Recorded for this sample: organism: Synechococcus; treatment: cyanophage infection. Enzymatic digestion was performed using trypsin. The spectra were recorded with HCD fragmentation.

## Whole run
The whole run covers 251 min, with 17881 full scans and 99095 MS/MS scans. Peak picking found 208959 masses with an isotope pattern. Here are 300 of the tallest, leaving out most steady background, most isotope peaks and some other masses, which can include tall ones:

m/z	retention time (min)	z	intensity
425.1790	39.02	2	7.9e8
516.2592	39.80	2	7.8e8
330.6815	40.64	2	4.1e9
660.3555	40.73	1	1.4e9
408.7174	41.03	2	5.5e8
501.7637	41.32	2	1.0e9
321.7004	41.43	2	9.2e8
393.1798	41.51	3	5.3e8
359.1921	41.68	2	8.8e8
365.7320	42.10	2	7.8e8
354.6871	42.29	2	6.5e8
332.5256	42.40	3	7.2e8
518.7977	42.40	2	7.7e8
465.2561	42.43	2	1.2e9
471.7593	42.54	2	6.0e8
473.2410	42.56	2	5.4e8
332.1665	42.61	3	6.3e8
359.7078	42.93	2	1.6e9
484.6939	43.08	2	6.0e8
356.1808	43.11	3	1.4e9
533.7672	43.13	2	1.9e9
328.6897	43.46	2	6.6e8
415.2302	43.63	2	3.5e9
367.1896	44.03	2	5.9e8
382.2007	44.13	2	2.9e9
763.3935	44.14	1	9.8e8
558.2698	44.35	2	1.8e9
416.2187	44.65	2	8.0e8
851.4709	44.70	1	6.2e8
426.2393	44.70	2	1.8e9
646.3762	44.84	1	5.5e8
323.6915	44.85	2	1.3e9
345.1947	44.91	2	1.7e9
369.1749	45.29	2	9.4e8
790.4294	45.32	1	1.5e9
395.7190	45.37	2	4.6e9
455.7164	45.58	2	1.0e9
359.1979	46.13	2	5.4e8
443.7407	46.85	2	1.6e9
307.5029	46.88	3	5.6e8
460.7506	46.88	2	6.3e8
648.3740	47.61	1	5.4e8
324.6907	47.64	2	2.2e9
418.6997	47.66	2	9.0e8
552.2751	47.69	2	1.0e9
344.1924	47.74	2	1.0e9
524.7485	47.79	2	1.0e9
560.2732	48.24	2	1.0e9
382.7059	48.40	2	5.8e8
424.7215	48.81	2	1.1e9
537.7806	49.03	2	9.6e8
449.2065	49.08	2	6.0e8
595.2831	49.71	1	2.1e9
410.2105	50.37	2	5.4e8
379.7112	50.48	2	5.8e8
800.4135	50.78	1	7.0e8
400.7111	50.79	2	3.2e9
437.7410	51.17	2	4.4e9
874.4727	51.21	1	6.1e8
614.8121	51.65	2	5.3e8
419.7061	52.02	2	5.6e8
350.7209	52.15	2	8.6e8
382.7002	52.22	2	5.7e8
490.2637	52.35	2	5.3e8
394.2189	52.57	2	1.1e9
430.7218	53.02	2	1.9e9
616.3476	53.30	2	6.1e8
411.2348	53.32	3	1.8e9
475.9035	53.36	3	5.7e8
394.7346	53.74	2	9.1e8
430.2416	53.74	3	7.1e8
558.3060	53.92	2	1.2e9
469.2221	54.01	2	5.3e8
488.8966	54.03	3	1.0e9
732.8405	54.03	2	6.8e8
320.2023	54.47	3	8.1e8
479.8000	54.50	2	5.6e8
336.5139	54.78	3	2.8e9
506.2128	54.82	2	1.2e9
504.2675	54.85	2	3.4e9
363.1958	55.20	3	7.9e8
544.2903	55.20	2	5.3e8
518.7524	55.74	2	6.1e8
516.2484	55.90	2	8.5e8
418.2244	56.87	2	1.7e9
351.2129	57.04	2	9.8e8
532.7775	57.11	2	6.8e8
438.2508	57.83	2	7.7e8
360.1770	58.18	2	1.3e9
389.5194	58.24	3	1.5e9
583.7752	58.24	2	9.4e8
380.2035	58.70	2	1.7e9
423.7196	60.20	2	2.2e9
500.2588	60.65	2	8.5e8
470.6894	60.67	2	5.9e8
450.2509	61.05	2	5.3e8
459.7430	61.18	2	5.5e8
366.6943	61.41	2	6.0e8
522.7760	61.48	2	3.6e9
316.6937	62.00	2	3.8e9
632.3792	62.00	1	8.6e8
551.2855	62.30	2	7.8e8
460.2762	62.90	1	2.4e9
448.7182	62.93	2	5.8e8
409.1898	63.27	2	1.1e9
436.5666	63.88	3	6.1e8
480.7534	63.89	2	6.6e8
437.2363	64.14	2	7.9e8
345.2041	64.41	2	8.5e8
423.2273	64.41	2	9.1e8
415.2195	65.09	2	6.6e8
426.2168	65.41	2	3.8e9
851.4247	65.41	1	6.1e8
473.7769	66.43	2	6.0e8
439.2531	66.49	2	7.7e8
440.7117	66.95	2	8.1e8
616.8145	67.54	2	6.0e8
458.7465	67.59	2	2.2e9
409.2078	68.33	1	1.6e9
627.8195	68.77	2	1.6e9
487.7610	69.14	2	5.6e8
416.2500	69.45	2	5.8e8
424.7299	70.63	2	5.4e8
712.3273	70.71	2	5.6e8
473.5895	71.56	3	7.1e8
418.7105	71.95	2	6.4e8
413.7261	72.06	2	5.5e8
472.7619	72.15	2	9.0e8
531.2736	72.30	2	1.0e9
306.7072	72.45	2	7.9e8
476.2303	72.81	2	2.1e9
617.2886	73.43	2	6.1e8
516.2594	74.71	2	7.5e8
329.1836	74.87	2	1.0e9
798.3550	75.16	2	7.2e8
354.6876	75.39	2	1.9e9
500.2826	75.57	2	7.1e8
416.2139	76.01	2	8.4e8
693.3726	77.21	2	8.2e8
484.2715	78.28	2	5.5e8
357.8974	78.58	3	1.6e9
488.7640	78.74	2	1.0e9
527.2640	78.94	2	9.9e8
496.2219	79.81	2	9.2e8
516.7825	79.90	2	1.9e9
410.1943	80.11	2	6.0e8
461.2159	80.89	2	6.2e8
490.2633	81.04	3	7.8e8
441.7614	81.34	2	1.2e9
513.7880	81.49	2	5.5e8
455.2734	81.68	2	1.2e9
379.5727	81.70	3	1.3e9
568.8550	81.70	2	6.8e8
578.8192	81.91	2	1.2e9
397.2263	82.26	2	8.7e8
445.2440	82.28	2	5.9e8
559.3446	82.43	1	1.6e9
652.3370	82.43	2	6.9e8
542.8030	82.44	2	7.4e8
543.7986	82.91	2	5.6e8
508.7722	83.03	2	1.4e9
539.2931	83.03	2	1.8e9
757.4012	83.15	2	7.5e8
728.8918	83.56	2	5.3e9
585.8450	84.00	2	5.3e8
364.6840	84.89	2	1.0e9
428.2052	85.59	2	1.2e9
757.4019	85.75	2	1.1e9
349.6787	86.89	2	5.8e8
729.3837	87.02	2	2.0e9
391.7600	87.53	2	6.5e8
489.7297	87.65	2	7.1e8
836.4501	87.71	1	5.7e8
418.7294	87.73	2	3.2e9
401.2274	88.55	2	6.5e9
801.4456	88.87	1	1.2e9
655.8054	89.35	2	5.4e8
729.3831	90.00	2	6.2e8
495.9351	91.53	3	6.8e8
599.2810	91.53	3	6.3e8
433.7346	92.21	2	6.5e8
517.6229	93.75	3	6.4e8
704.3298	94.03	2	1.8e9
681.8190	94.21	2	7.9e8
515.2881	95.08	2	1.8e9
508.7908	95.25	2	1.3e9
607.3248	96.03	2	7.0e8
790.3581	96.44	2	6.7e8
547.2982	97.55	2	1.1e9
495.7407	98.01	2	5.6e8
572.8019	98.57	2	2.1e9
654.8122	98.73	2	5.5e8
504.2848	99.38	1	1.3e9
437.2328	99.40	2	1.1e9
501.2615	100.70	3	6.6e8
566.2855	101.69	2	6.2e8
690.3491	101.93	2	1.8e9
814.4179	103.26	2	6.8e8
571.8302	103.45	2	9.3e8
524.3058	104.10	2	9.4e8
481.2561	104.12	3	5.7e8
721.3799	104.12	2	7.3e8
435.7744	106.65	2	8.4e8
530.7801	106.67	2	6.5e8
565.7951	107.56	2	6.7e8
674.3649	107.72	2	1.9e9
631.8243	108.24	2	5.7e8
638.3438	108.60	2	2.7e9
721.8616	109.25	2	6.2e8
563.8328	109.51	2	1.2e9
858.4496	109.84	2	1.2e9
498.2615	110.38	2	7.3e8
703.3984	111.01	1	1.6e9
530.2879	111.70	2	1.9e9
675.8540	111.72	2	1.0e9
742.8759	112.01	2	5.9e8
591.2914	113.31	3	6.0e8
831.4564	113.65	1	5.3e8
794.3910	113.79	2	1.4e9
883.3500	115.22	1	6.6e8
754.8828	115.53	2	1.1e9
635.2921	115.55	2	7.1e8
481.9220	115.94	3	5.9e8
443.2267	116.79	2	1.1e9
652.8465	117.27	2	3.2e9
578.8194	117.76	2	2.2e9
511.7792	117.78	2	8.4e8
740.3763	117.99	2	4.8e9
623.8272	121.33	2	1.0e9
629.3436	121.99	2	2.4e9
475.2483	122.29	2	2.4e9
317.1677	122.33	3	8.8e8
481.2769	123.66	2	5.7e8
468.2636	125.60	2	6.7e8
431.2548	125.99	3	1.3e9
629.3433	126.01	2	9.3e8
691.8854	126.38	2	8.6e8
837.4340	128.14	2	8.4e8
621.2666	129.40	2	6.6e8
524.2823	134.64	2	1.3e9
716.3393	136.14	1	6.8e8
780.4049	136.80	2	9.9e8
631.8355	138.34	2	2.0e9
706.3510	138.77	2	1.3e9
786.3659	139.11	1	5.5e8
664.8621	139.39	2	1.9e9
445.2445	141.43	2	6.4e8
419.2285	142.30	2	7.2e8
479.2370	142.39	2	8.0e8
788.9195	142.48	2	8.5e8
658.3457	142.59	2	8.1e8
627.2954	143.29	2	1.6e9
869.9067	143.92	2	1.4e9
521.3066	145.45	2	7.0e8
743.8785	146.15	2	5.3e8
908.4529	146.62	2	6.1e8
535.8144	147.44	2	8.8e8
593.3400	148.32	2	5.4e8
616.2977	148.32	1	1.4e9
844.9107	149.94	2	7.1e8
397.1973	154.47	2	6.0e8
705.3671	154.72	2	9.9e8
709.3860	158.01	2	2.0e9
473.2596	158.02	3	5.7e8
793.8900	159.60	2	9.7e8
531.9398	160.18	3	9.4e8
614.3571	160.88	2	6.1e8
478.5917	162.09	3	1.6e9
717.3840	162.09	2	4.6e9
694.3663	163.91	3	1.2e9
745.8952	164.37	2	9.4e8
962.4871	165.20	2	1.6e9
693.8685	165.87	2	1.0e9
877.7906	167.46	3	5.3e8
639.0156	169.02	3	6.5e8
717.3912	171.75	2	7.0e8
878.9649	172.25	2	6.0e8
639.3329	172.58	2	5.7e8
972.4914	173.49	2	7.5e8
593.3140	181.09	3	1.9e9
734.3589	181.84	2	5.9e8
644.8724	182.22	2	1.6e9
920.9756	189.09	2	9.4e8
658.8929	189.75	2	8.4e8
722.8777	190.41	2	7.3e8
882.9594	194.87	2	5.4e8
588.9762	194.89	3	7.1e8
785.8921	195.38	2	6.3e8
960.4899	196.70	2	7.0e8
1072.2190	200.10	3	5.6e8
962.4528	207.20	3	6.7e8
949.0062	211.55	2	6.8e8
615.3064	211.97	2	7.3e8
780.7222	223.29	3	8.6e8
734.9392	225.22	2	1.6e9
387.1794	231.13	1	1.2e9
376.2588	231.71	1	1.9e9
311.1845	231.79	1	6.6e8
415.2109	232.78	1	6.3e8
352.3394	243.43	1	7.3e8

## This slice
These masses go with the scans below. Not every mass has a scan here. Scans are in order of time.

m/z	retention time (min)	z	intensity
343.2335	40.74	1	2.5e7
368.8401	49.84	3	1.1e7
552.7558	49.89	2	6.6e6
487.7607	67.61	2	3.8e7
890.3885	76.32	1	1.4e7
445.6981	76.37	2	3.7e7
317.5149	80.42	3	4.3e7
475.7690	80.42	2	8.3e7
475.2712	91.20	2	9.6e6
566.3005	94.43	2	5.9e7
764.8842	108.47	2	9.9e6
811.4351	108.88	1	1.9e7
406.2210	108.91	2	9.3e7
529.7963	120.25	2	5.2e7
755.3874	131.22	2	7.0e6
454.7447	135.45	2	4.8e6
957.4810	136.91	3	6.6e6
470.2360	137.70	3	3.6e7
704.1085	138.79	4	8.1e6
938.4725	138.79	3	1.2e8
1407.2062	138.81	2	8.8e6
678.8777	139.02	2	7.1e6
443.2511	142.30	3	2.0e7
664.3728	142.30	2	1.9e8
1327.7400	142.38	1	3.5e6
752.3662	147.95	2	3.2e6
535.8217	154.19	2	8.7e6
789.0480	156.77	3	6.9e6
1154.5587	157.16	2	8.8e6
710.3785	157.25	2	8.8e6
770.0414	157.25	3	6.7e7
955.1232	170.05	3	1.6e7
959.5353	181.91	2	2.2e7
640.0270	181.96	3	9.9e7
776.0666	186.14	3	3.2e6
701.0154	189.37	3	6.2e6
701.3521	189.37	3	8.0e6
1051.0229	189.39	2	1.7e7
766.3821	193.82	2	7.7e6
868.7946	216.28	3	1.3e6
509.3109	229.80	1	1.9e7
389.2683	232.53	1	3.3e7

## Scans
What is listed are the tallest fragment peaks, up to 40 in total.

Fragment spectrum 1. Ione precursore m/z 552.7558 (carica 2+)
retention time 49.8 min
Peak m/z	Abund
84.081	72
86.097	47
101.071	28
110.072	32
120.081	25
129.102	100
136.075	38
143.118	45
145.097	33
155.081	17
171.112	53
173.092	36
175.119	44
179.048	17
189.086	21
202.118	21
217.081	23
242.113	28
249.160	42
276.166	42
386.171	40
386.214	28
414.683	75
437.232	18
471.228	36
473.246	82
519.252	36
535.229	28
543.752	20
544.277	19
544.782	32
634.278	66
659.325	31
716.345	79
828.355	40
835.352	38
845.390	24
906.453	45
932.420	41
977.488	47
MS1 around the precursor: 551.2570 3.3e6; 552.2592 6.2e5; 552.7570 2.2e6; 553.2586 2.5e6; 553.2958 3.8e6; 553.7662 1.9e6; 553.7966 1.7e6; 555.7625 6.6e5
Assignment: YLGHN(+0.98)GGETR
Reliability: very strong
Ion assignments: {"175.12": "y1", "276.17": "y2", "519.25": "y5", "634.28": "y6", "386.17": "y7²⁺", "828.36": "y8", "414.68": "y8²⁺", "471.23": "b4", "249.16": "a2", "543.75": "p-H2O²⁺", "86.10": "immonium L/I", "110.07": "immonium H", "136.08": "immonium Y"}

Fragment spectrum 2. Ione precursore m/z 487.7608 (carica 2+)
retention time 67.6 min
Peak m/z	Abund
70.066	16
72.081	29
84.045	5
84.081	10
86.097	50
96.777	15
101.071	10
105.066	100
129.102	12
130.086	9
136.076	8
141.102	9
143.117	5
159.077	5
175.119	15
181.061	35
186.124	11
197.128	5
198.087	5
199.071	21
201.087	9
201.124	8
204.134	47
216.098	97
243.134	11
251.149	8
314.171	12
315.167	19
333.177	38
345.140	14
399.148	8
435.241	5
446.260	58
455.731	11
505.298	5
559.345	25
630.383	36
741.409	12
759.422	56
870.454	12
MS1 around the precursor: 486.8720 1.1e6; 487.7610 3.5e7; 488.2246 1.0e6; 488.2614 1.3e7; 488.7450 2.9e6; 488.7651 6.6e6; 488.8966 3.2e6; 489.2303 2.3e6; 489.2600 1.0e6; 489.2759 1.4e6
Assignment: SQEAILE(+57.02)K
Reliability: weak
Also possible: SQEAILEK(+57.02) - very weak
These differ only in where the modification sits.
Ion assignments (best match): {"333.18": "y2", "446.26": "y3", "559.35": "y4", "630.38": "y5", "759.42": "y6", "216.10": "b2", "345.14": "b3", "129.10": "y1-H2O", "130.09": "y1-NH3", "315.17": "y2-H2O", "741.41": "y6-H2O", "870.45": "y7-NH3", "435.24": "y7-H2O²⁺", "198.09": "b2-H2O", "199.07": "b2-NH3", "399.15": "b4-NH3", "201.09": "internal EA", "314.17": "internal EAI", "84.05": "immonium E-H2O", "84.08": "immonium K-NH3", "86.10": "immonium L/I", "101.07": "immonium Q"}

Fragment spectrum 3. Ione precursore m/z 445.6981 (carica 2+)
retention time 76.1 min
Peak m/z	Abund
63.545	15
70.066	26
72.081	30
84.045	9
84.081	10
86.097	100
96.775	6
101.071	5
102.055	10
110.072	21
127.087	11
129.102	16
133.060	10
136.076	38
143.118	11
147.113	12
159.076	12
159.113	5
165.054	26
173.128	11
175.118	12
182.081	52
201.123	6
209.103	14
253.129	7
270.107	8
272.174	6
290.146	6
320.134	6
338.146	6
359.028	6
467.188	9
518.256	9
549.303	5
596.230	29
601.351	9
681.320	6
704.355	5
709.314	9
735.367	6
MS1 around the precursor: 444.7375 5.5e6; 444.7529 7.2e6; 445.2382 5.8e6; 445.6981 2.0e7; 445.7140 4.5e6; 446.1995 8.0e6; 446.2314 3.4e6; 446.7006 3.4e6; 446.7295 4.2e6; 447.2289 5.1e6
Assignment: HAEEELY
Reliability: strong
Ion assignments: {"182.08": "y1", "209.10": "b2", "338.15": "b3", "467.19": "b4", "596.23": "b5", "709.31": "b6", "320.13": "b3-H2O", "681.32": "a6", "84.05": "immonium E-H2O", "86.10": "immonium L/I", "102.06": "immonium E", "110.07": "immonium H", "136.08": "immonium Y"}

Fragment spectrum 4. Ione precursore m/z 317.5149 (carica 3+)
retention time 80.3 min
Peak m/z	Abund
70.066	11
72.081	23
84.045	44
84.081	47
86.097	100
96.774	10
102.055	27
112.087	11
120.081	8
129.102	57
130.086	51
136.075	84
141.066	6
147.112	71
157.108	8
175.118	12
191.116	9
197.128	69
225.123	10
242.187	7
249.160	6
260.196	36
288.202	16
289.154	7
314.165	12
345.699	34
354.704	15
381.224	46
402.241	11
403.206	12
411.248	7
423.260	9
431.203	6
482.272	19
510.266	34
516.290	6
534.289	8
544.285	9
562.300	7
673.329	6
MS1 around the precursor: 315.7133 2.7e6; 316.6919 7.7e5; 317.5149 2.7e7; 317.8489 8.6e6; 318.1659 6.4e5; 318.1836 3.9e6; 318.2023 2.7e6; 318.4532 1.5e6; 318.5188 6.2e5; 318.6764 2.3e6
Assignment: ELREYLK
Reliability: very strong
Ion assignments: {"147.11": "y1", "260.20": "y2", "423.26": "y3", "354.70": "y5²⁺", "411.25": "y6²⁺", "129.10": "y1-H2O", "130.09": "y1-NH3", "242.19": "y2-H2O", "534.29": "y4-H2O", "345.70": "y5-H2O²⁺", "402.24": "y6-H2O²⁺", "225.12": "b2-H2O", "381.22": "b3-H2O", "191.12": "b3-H2O²⁺", "510.27": "b4-H2O", "673.33": "b5-H2O", "102.06": "a1", "562.30": "internal LREY", "84.05": "immonium E-H2O", "84.08": "immonium K-NH3", "86.10": "immonium L/I", "112.09": "immonium R-NH3", "136.08": "immonium Y"}

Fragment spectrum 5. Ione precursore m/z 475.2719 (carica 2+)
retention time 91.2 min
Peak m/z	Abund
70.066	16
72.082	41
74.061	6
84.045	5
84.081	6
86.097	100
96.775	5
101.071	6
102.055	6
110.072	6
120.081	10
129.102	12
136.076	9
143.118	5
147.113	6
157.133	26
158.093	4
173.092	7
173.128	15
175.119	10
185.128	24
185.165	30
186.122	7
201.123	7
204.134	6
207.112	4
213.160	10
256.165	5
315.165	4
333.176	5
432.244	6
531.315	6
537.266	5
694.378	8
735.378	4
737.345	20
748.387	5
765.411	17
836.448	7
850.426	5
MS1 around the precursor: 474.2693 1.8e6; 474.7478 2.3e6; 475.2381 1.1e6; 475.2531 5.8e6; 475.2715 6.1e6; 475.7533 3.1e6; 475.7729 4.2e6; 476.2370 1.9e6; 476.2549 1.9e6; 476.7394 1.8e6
Assignment: LAAYVVEGK
Reliability: very strong
Ion assignments: {"147.11": "y1", "204.13": "y2", "333.18": "y3", "432.24": "y4", "531.32": "y5", "694.38": "y6", "765.41": "y7", "836.45": "y8", "185.13": "b2", "256.17": "b3", "129.10": "y1-H2O", "186.12": "y2-H2O", "315.17": "y3-H2O", "748.39": "y7-NH3", "157.13": "a2", "72.08": "immonium V", "84.05": "immonium E-H2O", "84.08": "immonium K-NH3", "86.10": "immonium L/I", "102.06": "immonium E", "136.08": "immonium Y"}

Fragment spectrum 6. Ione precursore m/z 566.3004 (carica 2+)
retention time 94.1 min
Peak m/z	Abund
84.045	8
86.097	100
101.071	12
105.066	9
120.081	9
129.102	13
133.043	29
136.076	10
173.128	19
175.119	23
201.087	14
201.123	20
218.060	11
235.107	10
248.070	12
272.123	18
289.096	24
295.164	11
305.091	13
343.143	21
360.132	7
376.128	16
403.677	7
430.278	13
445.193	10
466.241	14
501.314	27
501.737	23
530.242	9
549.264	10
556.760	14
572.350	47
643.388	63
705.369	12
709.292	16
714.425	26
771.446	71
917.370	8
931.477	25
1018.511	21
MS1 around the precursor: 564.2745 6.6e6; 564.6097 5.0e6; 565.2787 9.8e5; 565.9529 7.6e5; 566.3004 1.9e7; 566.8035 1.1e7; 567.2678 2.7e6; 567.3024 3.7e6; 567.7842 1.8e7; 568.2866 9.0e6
Assignment: ISC(+57.02)GAAAAAAIR
Reliability: very strong
Ion assignments: {"175.12": "y1", "430.28": "y4", "501.31": "y5", "572.35": "y6", "643.39": "y7", "714.43": "y8", "771.45": "y9", "931.48": "y10", "466.24": "y10²⁺", "1018.51": "y11", "201.12": "b2", "343.14": "b3-H2O", "173.13": "a2", "218.06": "internal C(+57.02)G", "248.07": "internal SC(+57.02)", "289.10": "internal C(+57.02)GA", "305.09": "internal SC(+57.02)G", "360.13": "internal C(+57.02)GAA", "376.13": "internal SC(+57.02)GA", "86.10": "immonium L/I", "133.04": "immonium C(cam)"}

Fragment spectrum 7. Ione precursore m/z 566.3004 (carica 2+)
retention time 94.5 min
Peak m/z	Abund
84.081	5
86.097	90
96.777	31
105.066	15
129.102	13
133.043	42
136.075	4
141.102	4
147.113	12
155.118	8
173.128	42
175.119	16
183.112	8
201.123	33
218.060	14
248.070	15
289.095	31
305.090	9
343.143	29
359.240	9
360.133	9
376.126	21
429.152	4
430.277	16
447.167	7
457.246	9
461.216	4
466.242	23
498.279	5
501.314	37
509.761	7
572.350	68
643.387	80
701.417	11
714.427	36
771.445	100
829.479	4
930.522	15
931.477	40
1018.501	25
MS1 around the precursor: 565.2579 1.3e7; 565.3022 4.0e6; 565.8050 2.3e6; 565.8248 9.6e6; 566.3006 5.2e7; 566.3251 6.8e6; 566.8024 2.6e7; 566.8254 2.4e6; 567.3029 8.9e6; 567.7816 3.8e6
Same precursor as scan 6 and at about the same time. Recurring here: scan 6's y5, y6, y7, y8, y9, y10, y10²⁺ and y11.
Assignment: ISC(+57.02)GAAAAAAIR
Reliability: very strong
Ion assignments: {"175.12": "y1", "359.24": "y3", "430.28": "y4", "501.31": "y5", "572.35": "y6", "643.39": "y7", "714.43": "y8", "771.45": "y9", "931.48": "y10", "466.24": "y10²⁺", "1018.50": "y11", "509.76": "y11²⁺", "201.12": "b2", "183.11": "b2-H2O", "343.14": "b3-H2O", "173.13": "a2", "218.06": "internal C(+57.02)G", "248.07": "internal SC(+57.02)", "289.10": "internal C(+57.02)GA", "305.09": "internal SC(+57.02)G", "360.13": "internal C(+57.02)GAA", "376.13": "internal SC(+57.02)GA", "86.10": "immonium L/I", "133.04": "immonium C(cam)"}

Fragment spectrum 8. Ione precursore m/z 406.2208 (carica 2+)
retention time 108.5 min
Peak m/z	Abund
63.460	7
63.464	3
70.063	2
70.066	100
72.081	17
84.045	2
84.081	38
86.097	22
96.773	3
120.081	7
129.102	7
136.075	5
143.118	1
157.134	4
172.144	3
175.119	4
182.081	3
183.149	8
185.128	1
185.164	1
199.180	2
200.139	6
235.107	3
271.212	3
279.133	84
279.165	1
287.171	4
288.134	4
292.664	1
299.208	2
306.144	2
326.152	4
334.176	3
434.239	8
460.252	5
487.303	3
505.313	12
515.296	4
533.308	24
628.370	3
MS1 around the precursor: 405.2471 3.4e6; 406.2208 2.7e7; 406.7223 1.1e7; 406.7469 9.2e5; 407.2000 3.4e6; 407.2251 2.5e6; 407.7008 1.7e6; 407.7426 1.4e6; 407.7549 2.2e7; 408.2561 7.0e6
Assignment: KASFVPY
Reliability: strong
Ion assignments: {"182.08": "y1", "279.13": "y2", "200.14": "b2", "287.17": "b3", "434.24": "b4", "533.31": "b5", "515.30": "b5-H2O", "172.14": "a2", "505.31": "a5", "235.11": "internal SF", "288.13": "internal ASF-H2O", "306.14": "internal ASF", "334.18": "internal SFV", "70.07": "immonium P", "72.08": "immonium V", "84.08": "immonium K-NH3", "120.08": "immonium F", "136.08": "immonium Y"}

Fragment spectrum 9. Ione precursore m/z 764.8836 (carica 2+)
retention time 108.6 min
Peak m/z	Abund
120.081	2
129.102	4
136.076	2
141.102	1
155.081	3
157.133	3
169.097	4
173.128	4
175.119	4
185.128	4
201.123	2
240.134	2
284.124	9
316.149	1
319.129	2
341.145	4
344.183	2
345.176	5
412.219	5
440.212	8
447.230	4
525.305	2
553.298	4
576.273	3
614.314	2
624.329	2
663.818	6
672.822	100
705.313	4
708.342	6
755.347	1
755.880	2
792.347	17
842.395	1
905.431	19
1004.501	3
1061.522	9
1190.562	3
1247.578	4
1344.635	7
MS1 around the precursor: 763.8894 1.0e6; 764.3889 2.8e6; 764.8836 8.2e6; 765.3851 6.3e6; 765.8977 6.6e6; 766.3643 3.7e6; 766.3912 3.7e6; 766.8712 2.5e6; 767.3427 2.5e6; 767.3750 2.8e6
Assignment: IAPGEGVLSEEGSQR
Reliability: very strong
Ion assignments: {"175.12": "y1", "447.23": "y4", "576.27": "y5", "705.31": "y6", "792.35": "y7", "905.43": "y8", "1004.50": "y9", "1061.52": "y10", "1190.56": "y11", "1247.58": "y12", "1344.64": "y13", "672.82": "y13²⁺", "708.34": "y14²⁺", "185.13": "b2", "624.33": "b7", "663.82": "y13-H2O²⁺", "157.13": "a2", "755.88": "p-H2O²⁺", "141.10": "internal AP-CO", "155.08": "internal PG", "169.10": "internal AP", "173.13": "internal LS-CO", "201.12": "internal LS", "284.12": "internal PGE", "341.15": "internal PGEG", "440.21": "internal PGEGV", "553.30": "internal PGEGVL"}

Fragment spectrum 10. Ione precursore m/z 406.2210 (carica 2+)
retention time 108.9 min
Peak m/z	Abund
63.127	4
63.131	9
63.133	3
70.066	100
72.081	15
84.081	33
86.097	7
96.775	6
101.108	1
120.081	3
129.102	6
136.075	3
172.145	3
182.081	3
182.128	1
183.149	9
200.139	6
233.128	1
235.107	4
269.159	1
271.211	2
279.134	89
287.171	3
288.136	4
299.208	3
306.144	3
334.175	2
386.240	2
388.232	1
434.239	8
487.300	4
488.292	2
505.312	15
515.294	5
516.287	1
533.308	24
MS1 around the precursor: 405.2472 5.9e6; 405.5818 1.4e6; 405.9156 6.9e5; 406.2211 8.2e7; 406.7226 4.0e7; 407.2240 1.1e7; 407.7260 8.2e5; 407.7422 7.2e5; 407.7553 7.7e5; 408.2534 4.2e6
The same precursor as scan 8 and at about the same time. The peaks in common include that scan's b2, b3, b4, b5, y1 and y2.
Assignment: KASFVPY
Reliability: strong
Ion assignments: {"182.08": "y1", "279.13": "y2", "200.14": "b2", "287.17": "b3", "434.24": "b4", "533.31": "b5", "182.13": "b2-H2O", "269.16": "b3-H2O", "515.29": "b5-H2O", "101.11": "a1", "172.15": "a2", "505.31": "a5", "235.11": "internal SF", "288.14": "internal ASF-H2O", "306.14": "internal ASF", "334.18": "internal SFV", "70.07": "immonium P", "72.08": "immonium V", "84.08": "immonium K-NH3", "120.08": "immonium F", "136.08": "immonium Y"}

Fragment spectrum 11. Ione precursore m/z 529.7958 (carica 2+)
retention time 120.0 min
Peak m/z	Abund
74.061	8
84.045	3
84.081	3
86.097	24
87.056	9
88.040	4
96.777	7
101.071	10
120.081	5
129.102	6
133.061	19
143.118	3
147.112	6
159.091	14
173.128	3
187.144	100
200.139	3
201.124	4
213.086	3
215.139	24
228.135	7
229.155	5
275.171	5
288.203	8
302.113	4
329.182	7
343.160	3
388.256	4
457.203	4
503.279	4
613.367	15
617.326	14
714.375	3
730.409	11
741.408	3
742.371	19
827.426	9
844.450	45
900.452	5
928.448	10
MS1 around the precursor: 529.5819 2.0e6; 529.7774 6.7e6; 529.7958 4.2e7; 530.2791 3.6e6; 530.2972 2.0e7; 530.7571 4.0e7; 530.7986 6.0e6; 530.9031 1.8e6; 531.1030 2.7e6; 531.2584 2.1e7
Assignment: TLNLNDLQK
Reliability: very strong
Ion assignments: {"147.11": "y1", "275.17": "y2", "388.26": "y3", "503.28": "y4", "617.33": "y5", "730.41": "y6", "844.45": "y7", "215.14": "b2", "329.18": "b3", "129.10": "y1-H2O", "827.43": "y7-NH3", "74.06": "a1", "187.14": "a2", "200.14": "internal LN-CO", "228.14": "internal LN", "343.16": "internal LND", "457.20": "internal NLND", "84.05": "immonium Q-NH3", "84.08": "immonium K-NH3", "86.10": "immonium L/I", "87.06": "immonium N", "88.04": "immonium D", "101.07": "immonium Q"}

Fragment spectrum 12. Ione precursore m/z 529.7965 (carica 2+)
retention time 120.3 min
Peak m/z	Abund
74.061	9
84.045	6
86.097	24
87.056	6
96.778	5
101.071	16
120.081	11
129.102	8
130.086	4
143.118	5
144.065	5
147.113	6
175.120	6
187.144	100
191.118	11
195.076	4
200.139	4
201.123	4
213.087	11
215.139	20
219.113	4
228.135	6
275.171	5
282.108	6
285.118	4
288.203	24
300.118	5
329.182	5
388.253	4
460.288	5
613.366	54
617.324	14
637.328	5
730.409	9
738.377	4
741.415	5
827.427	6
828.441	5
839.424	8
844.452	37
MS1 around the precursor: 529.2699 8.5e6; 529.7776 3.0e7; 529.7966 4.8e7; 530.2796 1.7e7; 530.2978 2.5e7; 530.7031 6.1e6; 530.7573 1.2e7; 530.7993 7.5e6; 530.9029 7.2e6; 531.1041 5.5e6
Same precursor as scan 11 and at about the same time. The peaks in common include scan 11's b2, b3, y1, y2, y3, y5, y6 and y7.
Assignment: TLNLNDLQK
Reliability: very strong
Ion assignments: {"147.11": "y1", "275.17": "y2", "388.25": "y3", "617.32": "y5", "730.41": "y6", "844.45": "y7", "215.14": "b2", "329.18": "b3", "129.10": "y1-H2O", "130.09": "y1-NH3", "827.43": "y7-NH3", "74.06": "a1", "187.14": "a2", "200.14": "internal LN-CO", "228.14": "internal LN", "84.05": "immonium Q-NH3", "86.10": "immonium L/I", "87.06": "immonium N", "101.07": "immonium Q"}

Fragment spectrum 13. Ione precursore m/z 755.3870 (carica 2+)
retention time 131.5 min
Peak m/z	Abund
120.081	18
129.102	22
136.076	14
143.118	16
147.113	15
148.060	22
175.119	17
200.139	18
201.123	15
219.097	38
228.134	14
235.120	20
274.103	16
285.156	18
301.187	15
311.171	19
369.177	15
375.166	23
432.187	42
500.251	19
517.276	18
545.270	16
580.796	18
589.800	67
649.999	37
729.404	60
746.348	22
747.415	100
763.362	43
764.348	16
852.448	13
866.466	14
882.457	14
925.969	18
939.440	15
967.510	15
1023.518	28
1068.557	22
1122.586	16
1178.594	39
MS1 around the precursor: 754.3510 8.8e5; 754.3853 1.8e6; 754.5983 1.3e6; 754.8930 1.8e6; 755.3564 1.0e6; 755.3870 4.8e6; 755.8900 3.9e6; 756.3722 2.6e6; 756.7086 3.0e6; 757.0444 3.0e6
Assignment: HPAIQTVPYNGLAE
Reliability: strong
Ion assignments: {"148.06": "y1", "219.10": "y2", "763.36": "y7", "235.12": "b2", "747.42": "b7", "1178.59": "b11", "589.80": "b11²⁺", "729.40": "b7-H2O", "580.80": "b11-H2O²⁺", "201.12": "internal TV", "285.16": "internal NGL", "375.17": "internal PYN", "432.19": "internal PYNG", "545.27": "internal PYNGL", "136.08": "immonium Y"}

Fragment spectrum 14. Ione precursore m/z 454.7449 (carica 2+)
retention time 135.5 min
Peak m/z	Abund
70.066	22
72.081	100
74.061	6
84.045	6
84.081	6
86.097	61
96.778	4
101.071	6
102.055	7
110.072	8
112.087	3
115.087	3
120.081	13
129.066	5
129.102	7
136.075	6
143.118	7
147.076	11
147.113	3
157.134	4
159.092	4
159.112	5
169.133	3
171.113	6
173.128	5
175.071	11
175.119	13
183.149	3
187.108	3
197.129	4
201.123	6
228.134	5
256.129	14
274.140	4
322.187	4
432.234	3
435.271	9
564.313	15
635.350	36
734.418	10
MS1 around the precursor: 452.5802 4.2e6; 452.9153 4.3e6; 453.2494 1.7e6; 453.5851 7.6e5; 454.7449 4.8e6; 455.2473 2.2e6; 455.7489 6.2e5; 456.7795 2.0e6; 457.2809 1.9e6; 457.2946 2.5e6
Assignment: SSVAELFR
Reliability: very strong
Ion assignments: {"175.12": "y1", "322.19": "y2", "435.27": "y3", "564.31": "y4", "635.35": "y5", "734.42": "y6", "175.07": "b2", "274.14": "b3", "256.13": "b3-H2O", "147.08": "a2", "143.12": "internal VA-CO", "159.11": "internal SV-CO", "171.11": "internal VA", "187.11": "internal SV", "72.08": "immonium V", "84.05": "immonium E-H2O", "86.10": "immonium L/I", "102.06": "immonium E", "112.09": "immonium R-NH3", "120.08": "immonium F"}

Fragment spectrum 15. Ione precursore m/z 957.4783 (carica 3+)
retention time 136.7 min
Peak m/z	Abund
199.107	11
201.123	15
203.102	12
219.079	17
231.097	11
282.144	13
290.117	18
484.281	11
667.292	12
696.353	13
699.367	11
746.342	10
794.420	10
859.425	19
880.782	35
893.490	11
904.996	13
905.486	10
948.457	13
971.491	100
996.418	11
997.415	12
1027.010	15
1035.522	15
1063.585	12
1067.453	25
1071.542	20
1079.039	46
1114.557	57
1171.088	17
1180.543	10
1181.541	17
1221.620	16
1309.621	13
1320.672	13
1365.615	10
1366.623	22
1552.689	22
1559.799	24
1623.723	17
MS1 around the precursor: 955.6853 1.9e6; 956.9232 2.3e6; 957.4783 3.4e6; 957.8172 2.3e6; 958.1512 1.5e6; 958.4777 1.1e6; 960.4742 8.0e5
Assignment: TEPTTLASQPNVDTSH(+57.02)AAVVVQQTYR
Reliability: very weak
Also possible: TEPTTLASQPNVD(+57.02)TSHAAVVVQQTYR - very weak
These differ only in where the modification sits.
Ion assignments (best match): {"794.42": "y6", "893.49": "y7", "1063.59": "y9", "971.49": "y17²⁺", "1035.52": "y18²⁺", "1079.04": "y19²⁺", "1114.56": "y20²⁺", "1171.09": "y21²⁺", "1221.62": "y22²⁺", "1320.67": "y24²⁺", "880.78": "y24³⁺", "231.10": "b2", "699.37": "y12-H2O²⁺", "1027.01": "y18-NH3²⁺", "696.35": "b7-H2O", "203.10": "a2", "199.11": "internal PT"}

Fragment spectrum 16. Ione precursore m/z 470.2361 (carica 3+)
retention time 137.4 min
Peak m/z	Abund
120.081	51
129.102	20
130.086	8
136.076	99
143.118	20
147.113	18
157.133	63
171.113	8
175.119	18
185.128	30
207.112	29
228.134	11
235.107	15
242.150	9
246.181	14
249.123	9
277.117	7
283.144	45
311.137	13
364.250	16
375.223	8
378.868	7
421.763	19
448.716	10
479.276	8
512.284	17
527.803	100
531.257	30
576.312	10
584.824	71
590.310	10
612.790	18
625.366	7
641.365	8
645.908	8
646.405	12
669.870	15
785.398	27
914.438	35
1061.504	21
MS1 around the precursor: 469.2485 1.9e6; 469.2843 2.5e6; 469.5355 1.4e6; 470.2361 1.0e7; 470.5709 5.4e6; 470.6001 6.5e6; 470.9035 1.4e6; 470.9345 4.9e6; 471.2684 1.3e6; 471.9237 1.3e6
Assignment: LAYFEC(+57.02)LHEVK
Reliability: very strong
Ion assignments: {"147.11": "y1", "246.18": "y2", "375.22": "y3", "512.28": "y4", "625.37": "y5", "785.40": "y6", "914.44": "y7", "1061.50": "y8", "531.26": "y8²⁺", "612.79": "y9²⁺", "185.13": "b2", "129.10": "y1-H2O", "130.09": "y1-NH3", "448.72": "y7-H2O²⁺", "157.13": "a2", "207.11": "internal AY-CO", "235.11": "internal AY", "249.12": "internal FE-CO", "277.12": "internal FE", "283.14": "internal YF-CO", "311.14": "internal YF", "120.08": "immonium F", "136.08": "immonium Y"}

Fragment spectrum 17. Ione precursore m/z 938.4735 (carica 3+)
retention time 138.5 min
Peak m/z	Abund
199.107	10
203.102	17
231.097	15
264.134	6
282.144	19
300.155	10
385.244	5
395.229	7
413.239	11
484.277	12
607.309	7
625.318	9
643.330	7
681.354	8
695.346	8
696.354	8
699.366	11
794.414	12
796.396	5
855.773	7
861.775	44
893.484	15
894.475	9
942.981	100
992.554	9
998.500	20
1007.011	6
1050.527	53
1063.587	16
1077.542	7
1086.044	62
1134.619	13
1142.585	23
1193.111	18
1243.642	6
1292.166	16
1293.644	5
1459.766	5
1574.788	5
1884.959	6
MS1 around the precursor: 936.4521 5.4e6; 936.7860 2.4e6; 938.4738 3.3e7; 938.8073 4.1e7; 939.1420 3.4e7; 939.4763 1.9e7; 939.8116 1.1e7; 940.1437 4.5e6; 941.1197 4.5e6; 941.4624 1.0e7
Assignment: TEPTTLASQPNVDTSHAAVVVQQTYR
Reliability: very strong
Ion assignments: {"695.35": "y5", "794.41": "y6", "893.48": "y7", "992.55": "y8", "1063.59": "y9", "1134.62": "y10", "1459.77": "y13", "1574.79": "y14", "1884.96": "y17", "942.98": "y17²⁺", "1007.01": "y18²⁺", "1050.53": "y19²⁺", "1086.04": "y20²⁺", "1142.59": "y21²⁺", "1193.11": "y22²⁺", "1243.64": "y23²⁺", "1292.17": "y24²⁺", "861.78": "y24³⁺", "231.10": "b2", "643.33": "b6", "998.50": "y18-NH3²⁺", "1077.54": "y20-NH3²⁺", "625.32": "b6-H2O", "696.35": "b7-H2O", "203.10": "a2", "300.16": "a3", "199.11": "internal PT", "413.24": "internal PTTL", "484.28": "internal PTTLA"}

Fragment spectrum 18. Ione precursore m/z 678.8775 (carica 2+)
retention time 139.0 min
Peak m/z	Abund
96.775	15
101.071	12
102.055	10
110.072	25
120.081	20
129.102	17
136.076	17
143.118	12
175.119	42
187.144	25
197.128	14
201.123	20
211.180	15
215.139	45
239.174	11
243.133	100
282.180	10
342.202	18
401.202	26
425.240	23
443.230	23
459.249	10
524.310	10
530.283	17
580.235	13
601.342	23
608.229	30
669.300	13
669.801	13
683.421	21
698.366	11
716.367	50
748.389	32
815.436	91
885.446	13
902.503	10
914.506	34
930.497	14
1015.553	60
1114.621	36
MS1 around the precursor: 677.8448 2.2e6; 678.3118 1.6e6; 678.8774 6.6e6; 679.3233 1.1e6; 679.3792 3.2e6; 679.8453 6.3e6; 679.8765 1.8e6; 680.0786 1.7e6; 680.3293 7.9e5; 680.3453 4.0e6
Assignment: IEVTVVDINQAR
Reliability: very strong
Ion assignments: {"175.12": "y1", "601.34": "y5", "716.37": "y6", "815.44": "y7", "914.51": "y8", "1015.55": "y9", "1114.62": "y10", "243.13": "b2", "342.20": "b3", "425.24": "b4-H2O", "524.31": "b5-H2O", "215.14": "a2", "201.12": "internal VT", "101.07": "immonium Q", "102.06": "immonium E"}

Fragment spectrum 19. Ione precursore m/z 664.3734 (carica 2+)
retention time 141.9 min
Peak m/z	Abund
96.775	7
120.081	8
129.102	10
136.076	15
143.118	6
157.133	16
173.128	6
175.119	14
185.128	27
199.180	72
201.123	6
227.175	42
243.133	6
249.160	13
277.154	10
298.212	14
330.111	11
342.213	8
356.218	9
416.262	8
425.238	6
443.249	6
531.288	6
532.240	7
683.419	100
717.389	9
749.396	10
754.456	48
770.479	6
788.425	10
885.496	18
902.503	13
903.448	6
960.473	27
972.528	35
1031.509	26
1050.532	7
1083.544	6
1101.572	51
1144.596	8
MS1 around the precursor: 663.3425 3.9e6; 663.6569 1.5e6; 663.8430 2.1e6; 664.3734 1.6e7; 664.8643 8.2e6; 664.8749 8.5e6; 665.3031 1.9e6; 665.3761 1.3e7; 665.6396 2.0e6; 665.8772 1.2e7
Assignment: LIESMAPGIIQR
Reliability: very strong
Ion assignments: {"175.12": "y1", "416.26": "y3", "683.42": "y6", "342.21": "y6²⁺", "754.46": "y7", "885.50": "y8", "972.53": "y9", "1101.57": "y10", "227.18": "b2", "356.22": "b3", "443.25": "b4", "425.24": "b4-H2O", "199.18": "a2", "243.13": "internal IE"}

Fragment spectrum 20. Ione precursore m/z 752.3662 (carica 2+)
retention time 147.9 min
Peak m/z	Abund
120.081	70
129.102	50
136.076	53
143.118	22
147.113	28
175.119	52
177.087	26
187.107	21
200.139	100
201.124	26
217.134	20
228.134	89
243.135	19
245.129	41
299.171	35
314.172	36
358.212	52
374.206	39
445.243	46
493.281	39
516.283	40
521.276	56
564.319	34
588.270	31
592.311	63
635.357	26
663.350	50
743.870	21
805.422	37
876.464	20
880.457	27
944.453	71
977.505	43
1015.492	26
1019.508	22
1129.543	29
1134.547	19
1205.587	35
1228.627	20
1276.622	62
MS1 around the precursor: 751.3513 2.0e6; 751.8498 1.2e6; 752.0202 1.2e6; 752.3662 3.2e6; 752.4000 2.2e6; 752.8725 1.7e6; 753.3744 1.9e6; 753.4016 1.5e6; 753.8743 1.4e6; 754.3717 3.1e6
Assignment: GGLFNAPDFYM(+15.99)KK
Reliability: strong
Ion assignments: {"147.11": "y1", "944.45": "y7", "1015.49": "y8", "1129.54": "y9", "228.13": "b3", "129.10": "y1-H2O", "880.46": "y7-CH4SO", "200.14": "a3", "120.08": "immonium F", "136.08": "immonium Y"}

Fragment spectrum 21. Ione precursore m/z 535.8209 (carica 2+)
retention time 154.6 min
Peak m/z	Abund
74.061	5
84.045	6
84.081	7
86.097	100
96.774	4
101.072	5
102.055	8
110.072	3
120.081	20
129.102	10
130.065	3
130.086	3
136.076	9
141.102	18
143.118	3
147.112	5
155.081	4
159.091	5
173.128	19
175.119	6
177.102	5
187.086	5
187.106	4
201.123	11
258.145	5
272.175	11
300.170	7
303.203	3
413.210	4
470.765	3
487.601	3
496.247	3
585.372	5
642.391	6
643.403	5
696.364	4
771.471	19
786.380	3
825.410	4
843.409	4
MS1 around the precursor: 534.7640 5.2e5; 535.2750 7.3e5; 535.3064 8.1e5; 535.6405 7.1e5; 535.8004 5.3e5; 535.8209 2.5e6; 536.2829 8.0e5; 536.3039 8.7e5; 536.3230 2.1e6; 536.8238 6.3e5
Assignment: LWGAGAVLVGK
Reliability: strong
Ion assignments: {"147.11": "y1", "303.20": "y3", "771.47": "y9", "300.17": "b2", "129.10": "y1-H2O", "130.09": "y1-NH3", "187.11": "y2-NH3", "470.77": "y10-NH3²⁺", "272.18": "a2", "84.08": "immonium K-NH3", "86.10": "immonium L/I", "159.09": "immonium W"}

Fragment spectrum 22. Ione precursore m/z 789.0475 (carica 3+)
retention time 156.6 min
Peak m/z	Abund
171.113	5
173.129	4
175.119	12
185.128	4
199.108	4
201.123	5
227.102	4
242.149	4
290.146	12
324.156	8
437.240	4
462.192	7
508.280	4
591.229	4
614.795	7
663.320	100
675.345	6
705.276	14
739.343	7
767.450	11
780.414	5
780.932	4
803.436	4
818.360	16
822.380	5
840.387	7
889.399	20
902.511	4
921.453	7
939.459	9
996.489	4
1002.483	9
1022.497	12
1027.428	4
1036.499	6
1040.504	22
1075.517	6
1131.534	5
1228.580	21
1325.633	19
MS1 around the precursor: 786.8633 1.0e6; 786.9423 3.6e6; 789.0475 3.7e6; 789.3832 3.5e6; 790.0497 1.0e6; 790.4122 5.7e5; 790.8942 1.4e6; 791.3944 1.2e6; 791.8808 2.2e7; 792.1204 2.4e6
Assignment: (+57.02)-YKENFTVTPPEIALNEGDDR
Reliability: weak
Also possible: YK(+57.02)ENFTVTPPEIALNEGDDR - very weak; YKE(+57.02)NFTVTPPEIALNEGDDR - very weak
These differ only in where the modification sits.
Ion assignments (best match): {"175.12": "y1", "290.15": "y2", "462.19": "y4", "591.23": "y5", "705.28": "y6", "818.36": "y7", "889.40": "y8", "1002.48": "y9", "1131.53": "y10", "1228.58": "y11", "614.80": "y11²⁺", "1325.63": "y12", "663.32": "y12²⁺", "739.34": "b5", "840.39": "b6", "939.46": "b7", "1040.50": "b8", "822.38": "b6-H2O", "921.45": "b7-H2O", "1022.50": "b8-H2O", "171.11": "internal TP-CO", "173.13": "internal TV-CO", "185.13": "internal IA", "199.11": "internal TP", "201.12": "internal TV", "227.10": "internal PE", "324.16": "internal PPE", "437.24": "internal PPEI", "508.28": "internal PPEIA"}

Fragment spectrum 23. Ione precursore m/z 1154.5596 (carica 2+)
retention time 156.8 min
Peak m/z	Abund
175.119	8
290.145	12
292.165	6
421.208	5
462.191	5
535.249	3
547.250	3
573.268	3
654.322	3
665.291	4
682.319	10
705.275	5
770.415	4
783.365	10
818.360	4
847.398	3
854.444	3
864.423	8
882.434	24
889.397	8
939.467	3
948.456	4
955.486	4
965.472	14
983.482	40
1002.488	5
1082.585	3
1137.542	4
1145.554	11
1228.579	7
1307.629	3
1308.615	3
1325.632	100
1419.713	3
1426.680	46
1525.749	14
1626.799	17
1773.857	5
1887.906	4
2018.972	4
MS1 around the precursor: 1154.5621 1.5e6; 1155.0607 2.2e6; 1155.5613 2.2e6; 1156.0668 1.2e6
Assignment: YKENFTVTPPEIALNEGDDR
Reliability: very strong
Ion assignments: {"175.12": "y1", "290.15": "y2", "462.19": "y4", "705.28": "y6", "818.36": "y7", "889.40": "y8", "1002.49": "y9", "1228.58": "y11", "1325.63": "y12", "1426.68": "y13", "1525.75": "y14", "1626.80": "y15", "1773.86": "y16", "1887.91": "y17", "292.17": "b2", "421.21": "b3", "535.25": "b4", "682.32": "b5", "783.37": "b6", "882.43": "b7", "983.48": "b8", "1419.71": "b12", "2018.97": "b18", "1307.63": "y12-H2O", "1308.62": "y12-NH3", "665.29": "b5-NH3", "864.42": "b7-H2O", "965.47": "b8-H2O", "654.32": "a5", "854.44": "a7", "955.49": "a8", "1145.55": "p-H2O²⁺"}

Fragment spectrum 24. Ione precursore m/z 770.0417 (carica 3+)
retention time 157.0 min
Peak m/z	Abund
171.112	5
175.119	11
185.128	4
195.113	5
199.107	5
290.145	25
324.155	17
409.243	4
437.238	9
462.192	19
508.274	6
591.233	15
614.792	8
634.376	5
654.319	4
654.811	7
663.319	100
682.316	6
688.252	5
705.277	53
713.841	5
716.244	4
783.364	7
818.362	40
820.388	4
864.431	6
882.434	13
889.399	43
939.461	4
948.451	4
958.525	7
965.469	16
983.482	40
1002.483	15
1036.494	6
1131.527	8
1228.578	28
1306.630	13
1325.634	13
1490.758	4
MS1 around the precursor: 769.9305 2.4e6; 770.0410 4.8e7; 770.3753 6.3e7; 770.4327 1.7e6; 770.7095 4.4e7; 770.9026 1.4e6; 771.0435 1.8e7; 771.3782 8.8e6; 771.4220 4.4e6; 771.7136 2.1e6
The same neutral mass as scan 23, at another charge and at about the same time. Recurring here: scan 23's y2, y4, y6, y7, y8, y9, y11 and y12.
Assignment: YKENFTVTPPEIALNEGDDR
Reliability: very strong
Ion assignments: {"175.12": "y1", "290.15": "y2", "462.19": "y4", "591.23": "y5", "705.28": "y6", "818.36": "y7", "889.40": "y8", "1002.48": "y9", "1131.53": "y10", "1228.58": "y11", "614.79": "y11²⁺", "1325.63": "y12", "663.32": "y12²⁺", "713.84": "y13²⁺", "682.32": "b5", "783.36": "b6", "882.43": "b7", "983.48": "b8", "1306.63": "b11", "1490.76": "b13", "688.25": "y6-NH3", "654.32": "y12-H2O²⁺", "654.81": "y12-NH3²⁺", "864.43": "b7-H2O", "965.47": "b8-H2O", "171.11": "internal TP-CO", "185.13": "internal IA", "195.11": "internal PP", "199.11": "internal TP", "324.16": "internal PPE", "437.24": "internal PPEI", "508.27": "internal PPEIA"}

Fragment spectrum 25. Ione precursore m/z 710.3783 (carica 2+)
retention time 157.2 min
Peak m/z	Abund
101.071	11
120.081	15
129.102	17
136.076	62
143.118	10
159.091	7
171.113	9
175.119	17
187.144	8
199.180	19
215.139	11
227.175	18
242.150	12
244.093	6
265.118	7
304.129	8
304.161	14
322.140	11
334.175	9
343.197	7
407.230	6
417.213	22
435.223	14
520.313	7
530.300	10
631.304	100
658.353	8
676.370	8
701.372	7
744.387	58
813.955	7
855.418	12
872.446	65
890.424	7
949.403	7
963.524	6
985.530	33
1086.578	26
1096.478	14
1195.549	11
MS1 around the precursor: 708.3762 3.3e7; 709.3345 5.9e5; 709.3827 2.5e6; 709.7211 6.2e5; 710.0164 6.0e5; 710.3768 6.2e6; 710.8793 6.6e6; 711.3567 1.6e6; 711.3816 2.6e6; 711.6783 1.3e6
Assignment: LGYTLQLPTEER
Reliability: very strong
Ion assignments: {"175.12": "y1", "304.16": "y2", "631.30": "y5", "744.39": "y6", "872.45": "y7", "985.53": "y8", "1086.58": "y9", "171.11": "b2", "334.18": "b3", "435.22": "b4", "676.37": "b6", "855.42": "y7-NH3", "417.21": "b4-H2O", "530.30": "b5-H2O", "658.35": "b6-H2O", "143.12": "a2", "407.23": "a4", "701.37": "p-H2O²⁺", "187.14": "internal TL-CO", "215.14": "internal TL", "242.15": "internal LQ", "265.12": "internal YT", "304.13": "internal GYT-H2O", "322.14": "internal GYT", "343.20": "internal TLQ", "101.07": "immonium Q", "136.08": "immonium Y"}

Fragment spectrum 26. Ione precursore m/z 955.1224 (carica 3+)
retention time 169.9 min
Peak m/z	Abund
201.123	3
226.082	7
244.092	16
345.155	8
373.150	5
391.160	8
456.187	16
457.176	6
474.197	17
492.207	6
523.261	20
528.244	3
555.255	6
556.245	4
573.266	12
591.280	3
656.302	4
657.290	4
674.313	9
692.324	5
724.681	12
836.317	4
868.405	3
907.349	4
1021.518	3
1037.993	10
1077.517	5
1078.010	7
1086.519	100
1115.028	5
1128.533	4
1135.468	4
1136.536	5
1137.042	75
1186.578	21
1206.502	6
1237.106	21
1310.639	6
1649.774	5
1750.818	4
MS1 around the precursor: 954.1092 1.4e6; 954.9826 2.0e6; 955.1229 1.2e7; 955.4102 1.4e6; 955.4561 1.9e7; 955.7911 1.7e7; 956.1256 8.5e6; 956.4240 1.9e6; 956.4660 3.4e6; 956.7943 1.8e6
Assignment: ENFTVTPPEIALNEGDDRINDGQYR
Reliability: strong
Ion assignments: {"523.26": "y4", "1021.52": "y8", "1136.54": "y9", "868.41": "y15²⁺", "1037.99": "y18²⁺", "1086.52": "y19²⁺", "1137.04": "y20²⁺", "1186.58": "y21²⁺", "1237.11": "y22²⁺", "1310.64": "y23²⁺", "244.09": "b2", "391.16": "b3", "492.21": "b4", "591.28": "b5", "692.32": "b6", "1077.52": "y19-H2O²⁺", "1078.01": "y19-NH3²⁺", "1128.53": "y20-NH3²⁺", "226.08": "b2-H2O", "373.15": "b3-H2O", "474.20": "b4-H2O", "573.27": "b5-H2O", "674.31": "b6-H2O", "201.12": "internal TV"}

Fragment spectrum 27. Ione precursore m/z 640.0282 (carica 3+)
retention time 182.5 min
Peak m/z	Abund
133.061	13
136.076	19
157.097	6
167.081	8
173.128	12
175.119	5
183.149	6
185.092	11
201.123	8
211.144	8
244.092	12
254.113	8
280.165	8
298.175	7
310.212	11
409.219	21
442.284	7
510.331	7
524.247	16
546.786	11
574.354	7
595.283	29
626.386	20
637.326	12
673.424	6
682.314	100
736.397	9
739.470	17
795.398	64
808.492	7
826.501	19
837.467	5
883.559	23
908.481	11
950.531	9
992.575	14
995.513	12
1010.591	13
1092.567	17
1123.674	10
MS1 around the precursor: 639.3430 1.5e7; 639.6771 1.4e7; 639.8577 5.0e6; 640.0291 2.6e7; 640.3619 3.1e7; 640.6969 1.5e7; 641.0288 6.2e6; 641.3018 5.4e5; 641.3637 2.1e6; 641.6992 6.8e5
Assignment: STKPLVISPSILSADFSR
Reliability: very strong
Ion assignments: {"175.12": "y1", "409.22": "y3", "524.25": "y4", "595.28": "y5", "682.31": "y6", "795.40": "y7", "908.48": "y8", "995.51": "y9", "1092.57": "y10", "546.79": "y10²⁺", "626.39": "b6", "739.47": "b7", "826.50": "b8", "1010.59": "b10", "1123.67": "b11", "254.11": "y4-NH3²⁺", "808.49": "b8-H2O", "992.58": "b10-H2O", "157.10": "internal SP-CO", "167.08": "internal SP-H2O", "173.13": "internal IS-CO", "183.15": "internal PL-CO", "185.09": "internal SP", "201.12": "internal IS", "211.14": "internal PL", "280.17": "internal ISP-H2O", "298.18": "internal ISP", "310.21": "internal PLV", "510.33": "internal PLVIS"}

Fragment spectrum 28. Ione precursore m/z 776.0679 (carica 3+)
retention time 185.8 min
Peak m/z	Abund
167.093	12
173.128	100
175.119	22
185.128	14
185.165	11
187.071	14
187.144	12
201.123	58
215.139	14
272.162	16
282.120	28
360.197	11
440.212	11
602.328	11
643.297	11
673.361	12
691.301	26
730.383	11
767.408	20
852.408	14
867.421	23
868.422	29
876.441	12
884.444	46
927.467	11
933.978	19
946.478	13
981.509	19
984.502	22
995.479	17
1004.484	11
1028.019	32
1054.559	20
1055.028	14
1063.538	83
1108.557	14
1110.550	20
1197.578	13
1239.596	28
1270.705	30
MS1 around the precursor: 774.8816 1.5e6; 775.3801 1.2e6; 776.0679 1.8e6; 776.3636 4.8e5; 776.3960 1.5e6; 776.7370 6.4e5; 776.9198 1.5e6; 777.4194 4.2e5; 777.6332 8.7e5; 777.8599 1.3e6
Assignment: TVASTVSQEILNHC(+57.02)LAIEGQR
Reliability: very strong
Ion assignments: {"175.12": "y1", "360.20": "y3", "602.33": "y5", "673.36": "y6", "946.48": "y8", "1197.58": "y10", "884.44": "y15²⁺", "933.98": "y16²⁺", "984.50": "y17²⁺", "1028.02": "y18²⁺", "1063.54": "y19²⁺", "201.12": "b2", "272.16": "b3", "1055.03": "y19-NH3²⁺", "173.13": "a2", "185.13": "internal LA", "187.07": "internal EG"}

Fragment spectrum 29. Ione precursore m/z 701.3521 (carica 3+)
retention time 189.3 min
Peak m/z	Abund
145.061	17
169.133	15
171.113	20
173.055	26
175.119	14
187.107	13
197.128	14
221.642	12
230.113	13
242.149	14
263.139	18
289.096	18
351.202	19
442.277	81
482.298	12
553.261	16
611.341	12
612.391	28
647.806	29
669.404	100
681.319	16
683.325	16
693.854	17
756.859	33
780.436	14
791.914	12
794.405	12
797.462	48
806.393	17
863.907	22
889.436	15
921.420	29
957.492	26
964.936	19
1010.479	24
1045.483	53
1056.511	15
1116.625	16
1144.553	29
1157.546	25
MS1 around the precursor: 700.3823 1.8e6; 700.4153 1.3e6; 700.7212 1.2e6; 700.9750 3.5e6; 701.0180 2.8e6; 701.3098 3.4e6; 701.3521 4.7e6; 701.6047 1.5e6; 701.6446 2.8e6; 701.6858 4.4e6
Assignment: LPTGIEGFDDVC(+57.02)QGGLPIGR via the M+1 peak
Reliability: strong
Ion assignments: {"175.12": "y1", "442.28": "y4", "221.64": "y4²⁺", "669.40": "y7", "797.46": "y8", "957.49": "y9", "482.30": "b5", "611.34": "b6", "1045.48": "b10", "1144.55": "b11", "780.44": "y8-NH3", "351.20": "b4-H2O", "171.11": "internal GI", "289.10": "internal C(+57.02)Q"}

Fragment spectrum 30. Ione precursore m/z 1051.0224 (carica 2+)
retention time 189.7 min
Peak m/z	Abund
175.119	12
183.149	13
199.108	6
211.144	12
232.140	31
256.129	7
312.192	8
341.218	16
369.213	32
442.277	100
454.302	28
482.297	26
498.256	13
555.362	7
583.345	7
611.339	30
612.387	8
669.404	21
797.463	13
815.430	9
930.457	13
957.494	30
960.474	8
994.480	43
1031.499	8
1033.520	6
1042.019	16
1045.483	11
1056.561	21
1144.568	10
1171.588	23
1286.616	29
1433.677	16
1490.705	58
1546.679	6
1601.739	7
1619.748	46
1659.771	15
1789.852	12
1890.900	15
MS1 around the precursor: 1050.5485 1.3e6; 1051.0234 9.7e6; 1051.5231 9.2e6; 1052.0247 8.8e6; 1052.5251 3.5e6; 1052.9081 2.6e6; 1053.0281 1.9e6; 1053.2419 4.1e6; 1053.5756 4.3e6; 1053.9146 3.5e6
Assignment: LPTGIEGFDDVC(+57.02)QGGLPIGR
Reliability: very strong
Ion assignments: {"175.12": "y1", "232.14": "y2", "442.28": "y4", "555.36": "y5", "612.39": "y6", "669.40": "y7", "797.46": "y8", "957.49": "y9", "1056.56": "y10", "1171.59": "y11", "1286.62": "y12", "1433.68": "y13", "1490.71": "y14", "1619.75": "y15", "1789.85": "y17", "1890.90": "y18", "994.48": "y19²⁺", "211.14": "b2", "312.19": "b3", "369.21": "b4", "482.30": "b5", "611.34": "b6", "815.43": "b8", "930.46": "b9", "1045.48": "b10", "1546.68": "b15", "1659.77": "b16", "1601.74": "y15-H2O", "183.15": "a2", "341.22": "a4", "454.30": "a5", "583.35": "a6", "1042.02": "p-H2O²⁺", "199.11": "internal PT", "256.13": "internal PTG", "498.26": "internal PTGIE"}

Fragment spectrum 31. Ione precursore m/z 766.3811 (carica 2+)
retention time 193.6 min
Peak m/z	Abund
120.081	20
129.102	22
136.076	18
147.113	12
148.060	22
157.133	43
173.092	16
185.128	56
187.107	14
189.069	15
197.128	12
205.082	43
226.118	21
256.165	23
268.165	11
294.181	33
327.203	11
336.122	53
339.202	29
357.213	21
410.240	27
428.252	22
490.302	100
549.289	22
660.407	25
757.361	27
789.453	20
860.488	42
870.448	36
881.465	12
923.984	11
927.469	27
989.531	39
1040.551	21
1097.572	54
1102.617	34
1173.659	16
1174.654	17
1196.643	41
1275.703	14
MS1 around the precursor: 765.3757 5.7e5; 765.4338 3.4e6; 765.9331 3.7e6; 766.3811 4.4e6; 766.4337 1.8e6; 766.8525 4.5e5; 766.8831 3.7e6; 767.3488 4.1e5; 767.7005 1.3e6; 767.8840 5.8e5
Assignment: SQSHFGLIGLGVMGE
Reliability: very strong
Ion assignments: {"148.06": "y1", "205.08": "y2", "336.12": "y3", "757.36": "b7", "870.45": "b8", "927.47": "b9", "1040.55": "b10", "1097.57": "b11", "549.29": "b11²⁺", "1196.64": "b12", "327.20": "internal GLGV", "120.08": "immonium F"}

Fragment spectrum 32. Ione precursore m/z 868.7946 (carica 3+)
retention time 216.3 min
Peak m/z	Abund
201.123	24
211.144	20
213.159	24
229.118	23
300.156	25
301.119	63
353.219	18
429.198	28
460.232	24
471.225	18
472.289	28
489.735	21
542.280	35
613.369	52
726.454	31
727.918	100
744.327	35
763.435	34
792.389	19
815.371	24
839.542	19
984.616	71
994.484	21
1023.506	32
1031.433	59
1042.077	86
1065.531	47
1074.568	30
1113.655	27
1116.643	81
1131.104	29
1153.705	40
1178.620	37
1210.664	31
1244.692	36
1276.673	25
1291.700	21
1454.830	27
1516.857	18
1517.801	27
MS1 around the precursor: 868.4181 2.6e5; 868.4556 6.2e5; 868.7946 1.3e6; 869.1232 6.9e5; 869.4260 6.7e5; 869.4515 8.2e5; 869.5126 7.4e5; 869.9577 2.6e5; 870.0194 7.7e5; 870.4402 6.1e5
Assignment: TGC(+57.02)TTPGDALLSFEPLEEGVLIKR via the M+1 peak
Reliability: weak
Ion assignments: {"472.29": "y8²⁺", "1153.71": "y10", "1516.86": "y13", "1042.08": "y19²⁺"}

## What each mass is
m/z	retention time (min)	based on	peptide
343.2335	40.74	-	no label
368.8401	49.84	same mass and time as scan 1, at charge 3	YLGHN(+0.98)GGETR
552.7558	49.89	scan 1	YLGHN(+0.98)GGETR
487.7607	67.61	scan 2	SQEAILE(+57.02)K (only a guess)
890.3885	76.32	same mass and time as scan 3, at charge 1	HAEEELY
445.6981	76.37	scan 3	HAEEELY
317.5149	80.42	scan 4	ELREYLK
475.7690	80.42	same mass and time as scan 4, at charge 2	ELREYLK
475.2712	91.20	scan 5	LAAYVVEGK
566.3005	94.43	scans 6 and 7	ISC(+57.02)GAAAAAAIR
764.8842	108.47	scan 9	IAPGEGVLSEEGSQR
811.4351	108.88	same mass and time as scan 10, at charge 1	KASFVPY
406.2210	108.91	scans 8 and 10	KASFVPY
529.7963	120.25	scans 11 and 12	TLNLNDLQK
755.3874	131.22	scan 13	HPAIQTVPYNGLAE
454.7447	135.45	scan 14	SSVAELFR
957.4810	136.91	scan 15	TEPTTLASQPNVDTSH(+57.02)AAVVVQQTYR (only a guess)
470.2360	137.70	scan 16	LAYFEC(+57.02)LHEVK
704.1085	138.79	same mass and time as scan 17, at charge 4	TEPTTLASQPNVDTSHAAVVVQQTYR
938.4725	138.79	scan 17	TEPTTLASQPNVDTSHAAVVVQQTYR
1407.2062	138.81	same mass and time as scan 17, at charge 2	TEPTTLASQPNVDTSHAAVVVQQTYR
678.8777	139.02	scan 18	IEVTVVDINQAR
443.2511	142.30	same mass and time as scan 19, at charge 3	LIESMAPGIIQR
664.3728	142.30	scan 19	LIESMAPGIIQR
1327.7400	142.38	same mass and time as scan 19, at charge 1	LIESMAPGIIQR
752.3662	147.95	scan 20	GGLFNAPDFYM(+15.99)KK
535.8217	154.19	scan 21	LWGAGAVLVGK
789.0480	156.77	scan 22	(+57.02)-YKENFTVTPPEIALNEGDDR (uncertain)
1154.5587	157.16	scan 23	YKENFTVTPPEIALNEGDDR
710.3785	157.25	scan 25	LGYTLQLPTEER
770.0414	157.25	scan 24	YKENFTVTPPEIALNEGDDR
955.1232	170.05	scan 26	ENFTVTPPEIALNEGDDRINDGQYR
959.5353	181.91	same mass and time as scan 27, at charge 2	STKPLVISPSILSADFSR
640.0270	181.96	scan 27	STKPLVISPSILSADFSR
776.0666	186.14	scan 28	TVASTVSQEILNHC(+57.02)LAIEGQR
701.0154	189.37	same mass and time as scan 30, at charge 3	LPTGIEGFDDVC(+57.02)QGGLPIGR
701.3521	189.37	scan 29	LPTGIEGFDDVC(+57.02)QGGLPIGR via the M+1 peak
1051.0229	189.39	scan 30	LPTGIEGFDDVC(+57.02)QGGLPIGR
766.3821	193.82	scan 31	SQSHFGLIGLGVMGE
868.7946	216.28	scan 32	TGC(+57.02)TTPGDALLSFEPLEEGVLIKR via the M+1 peak (uncertain)
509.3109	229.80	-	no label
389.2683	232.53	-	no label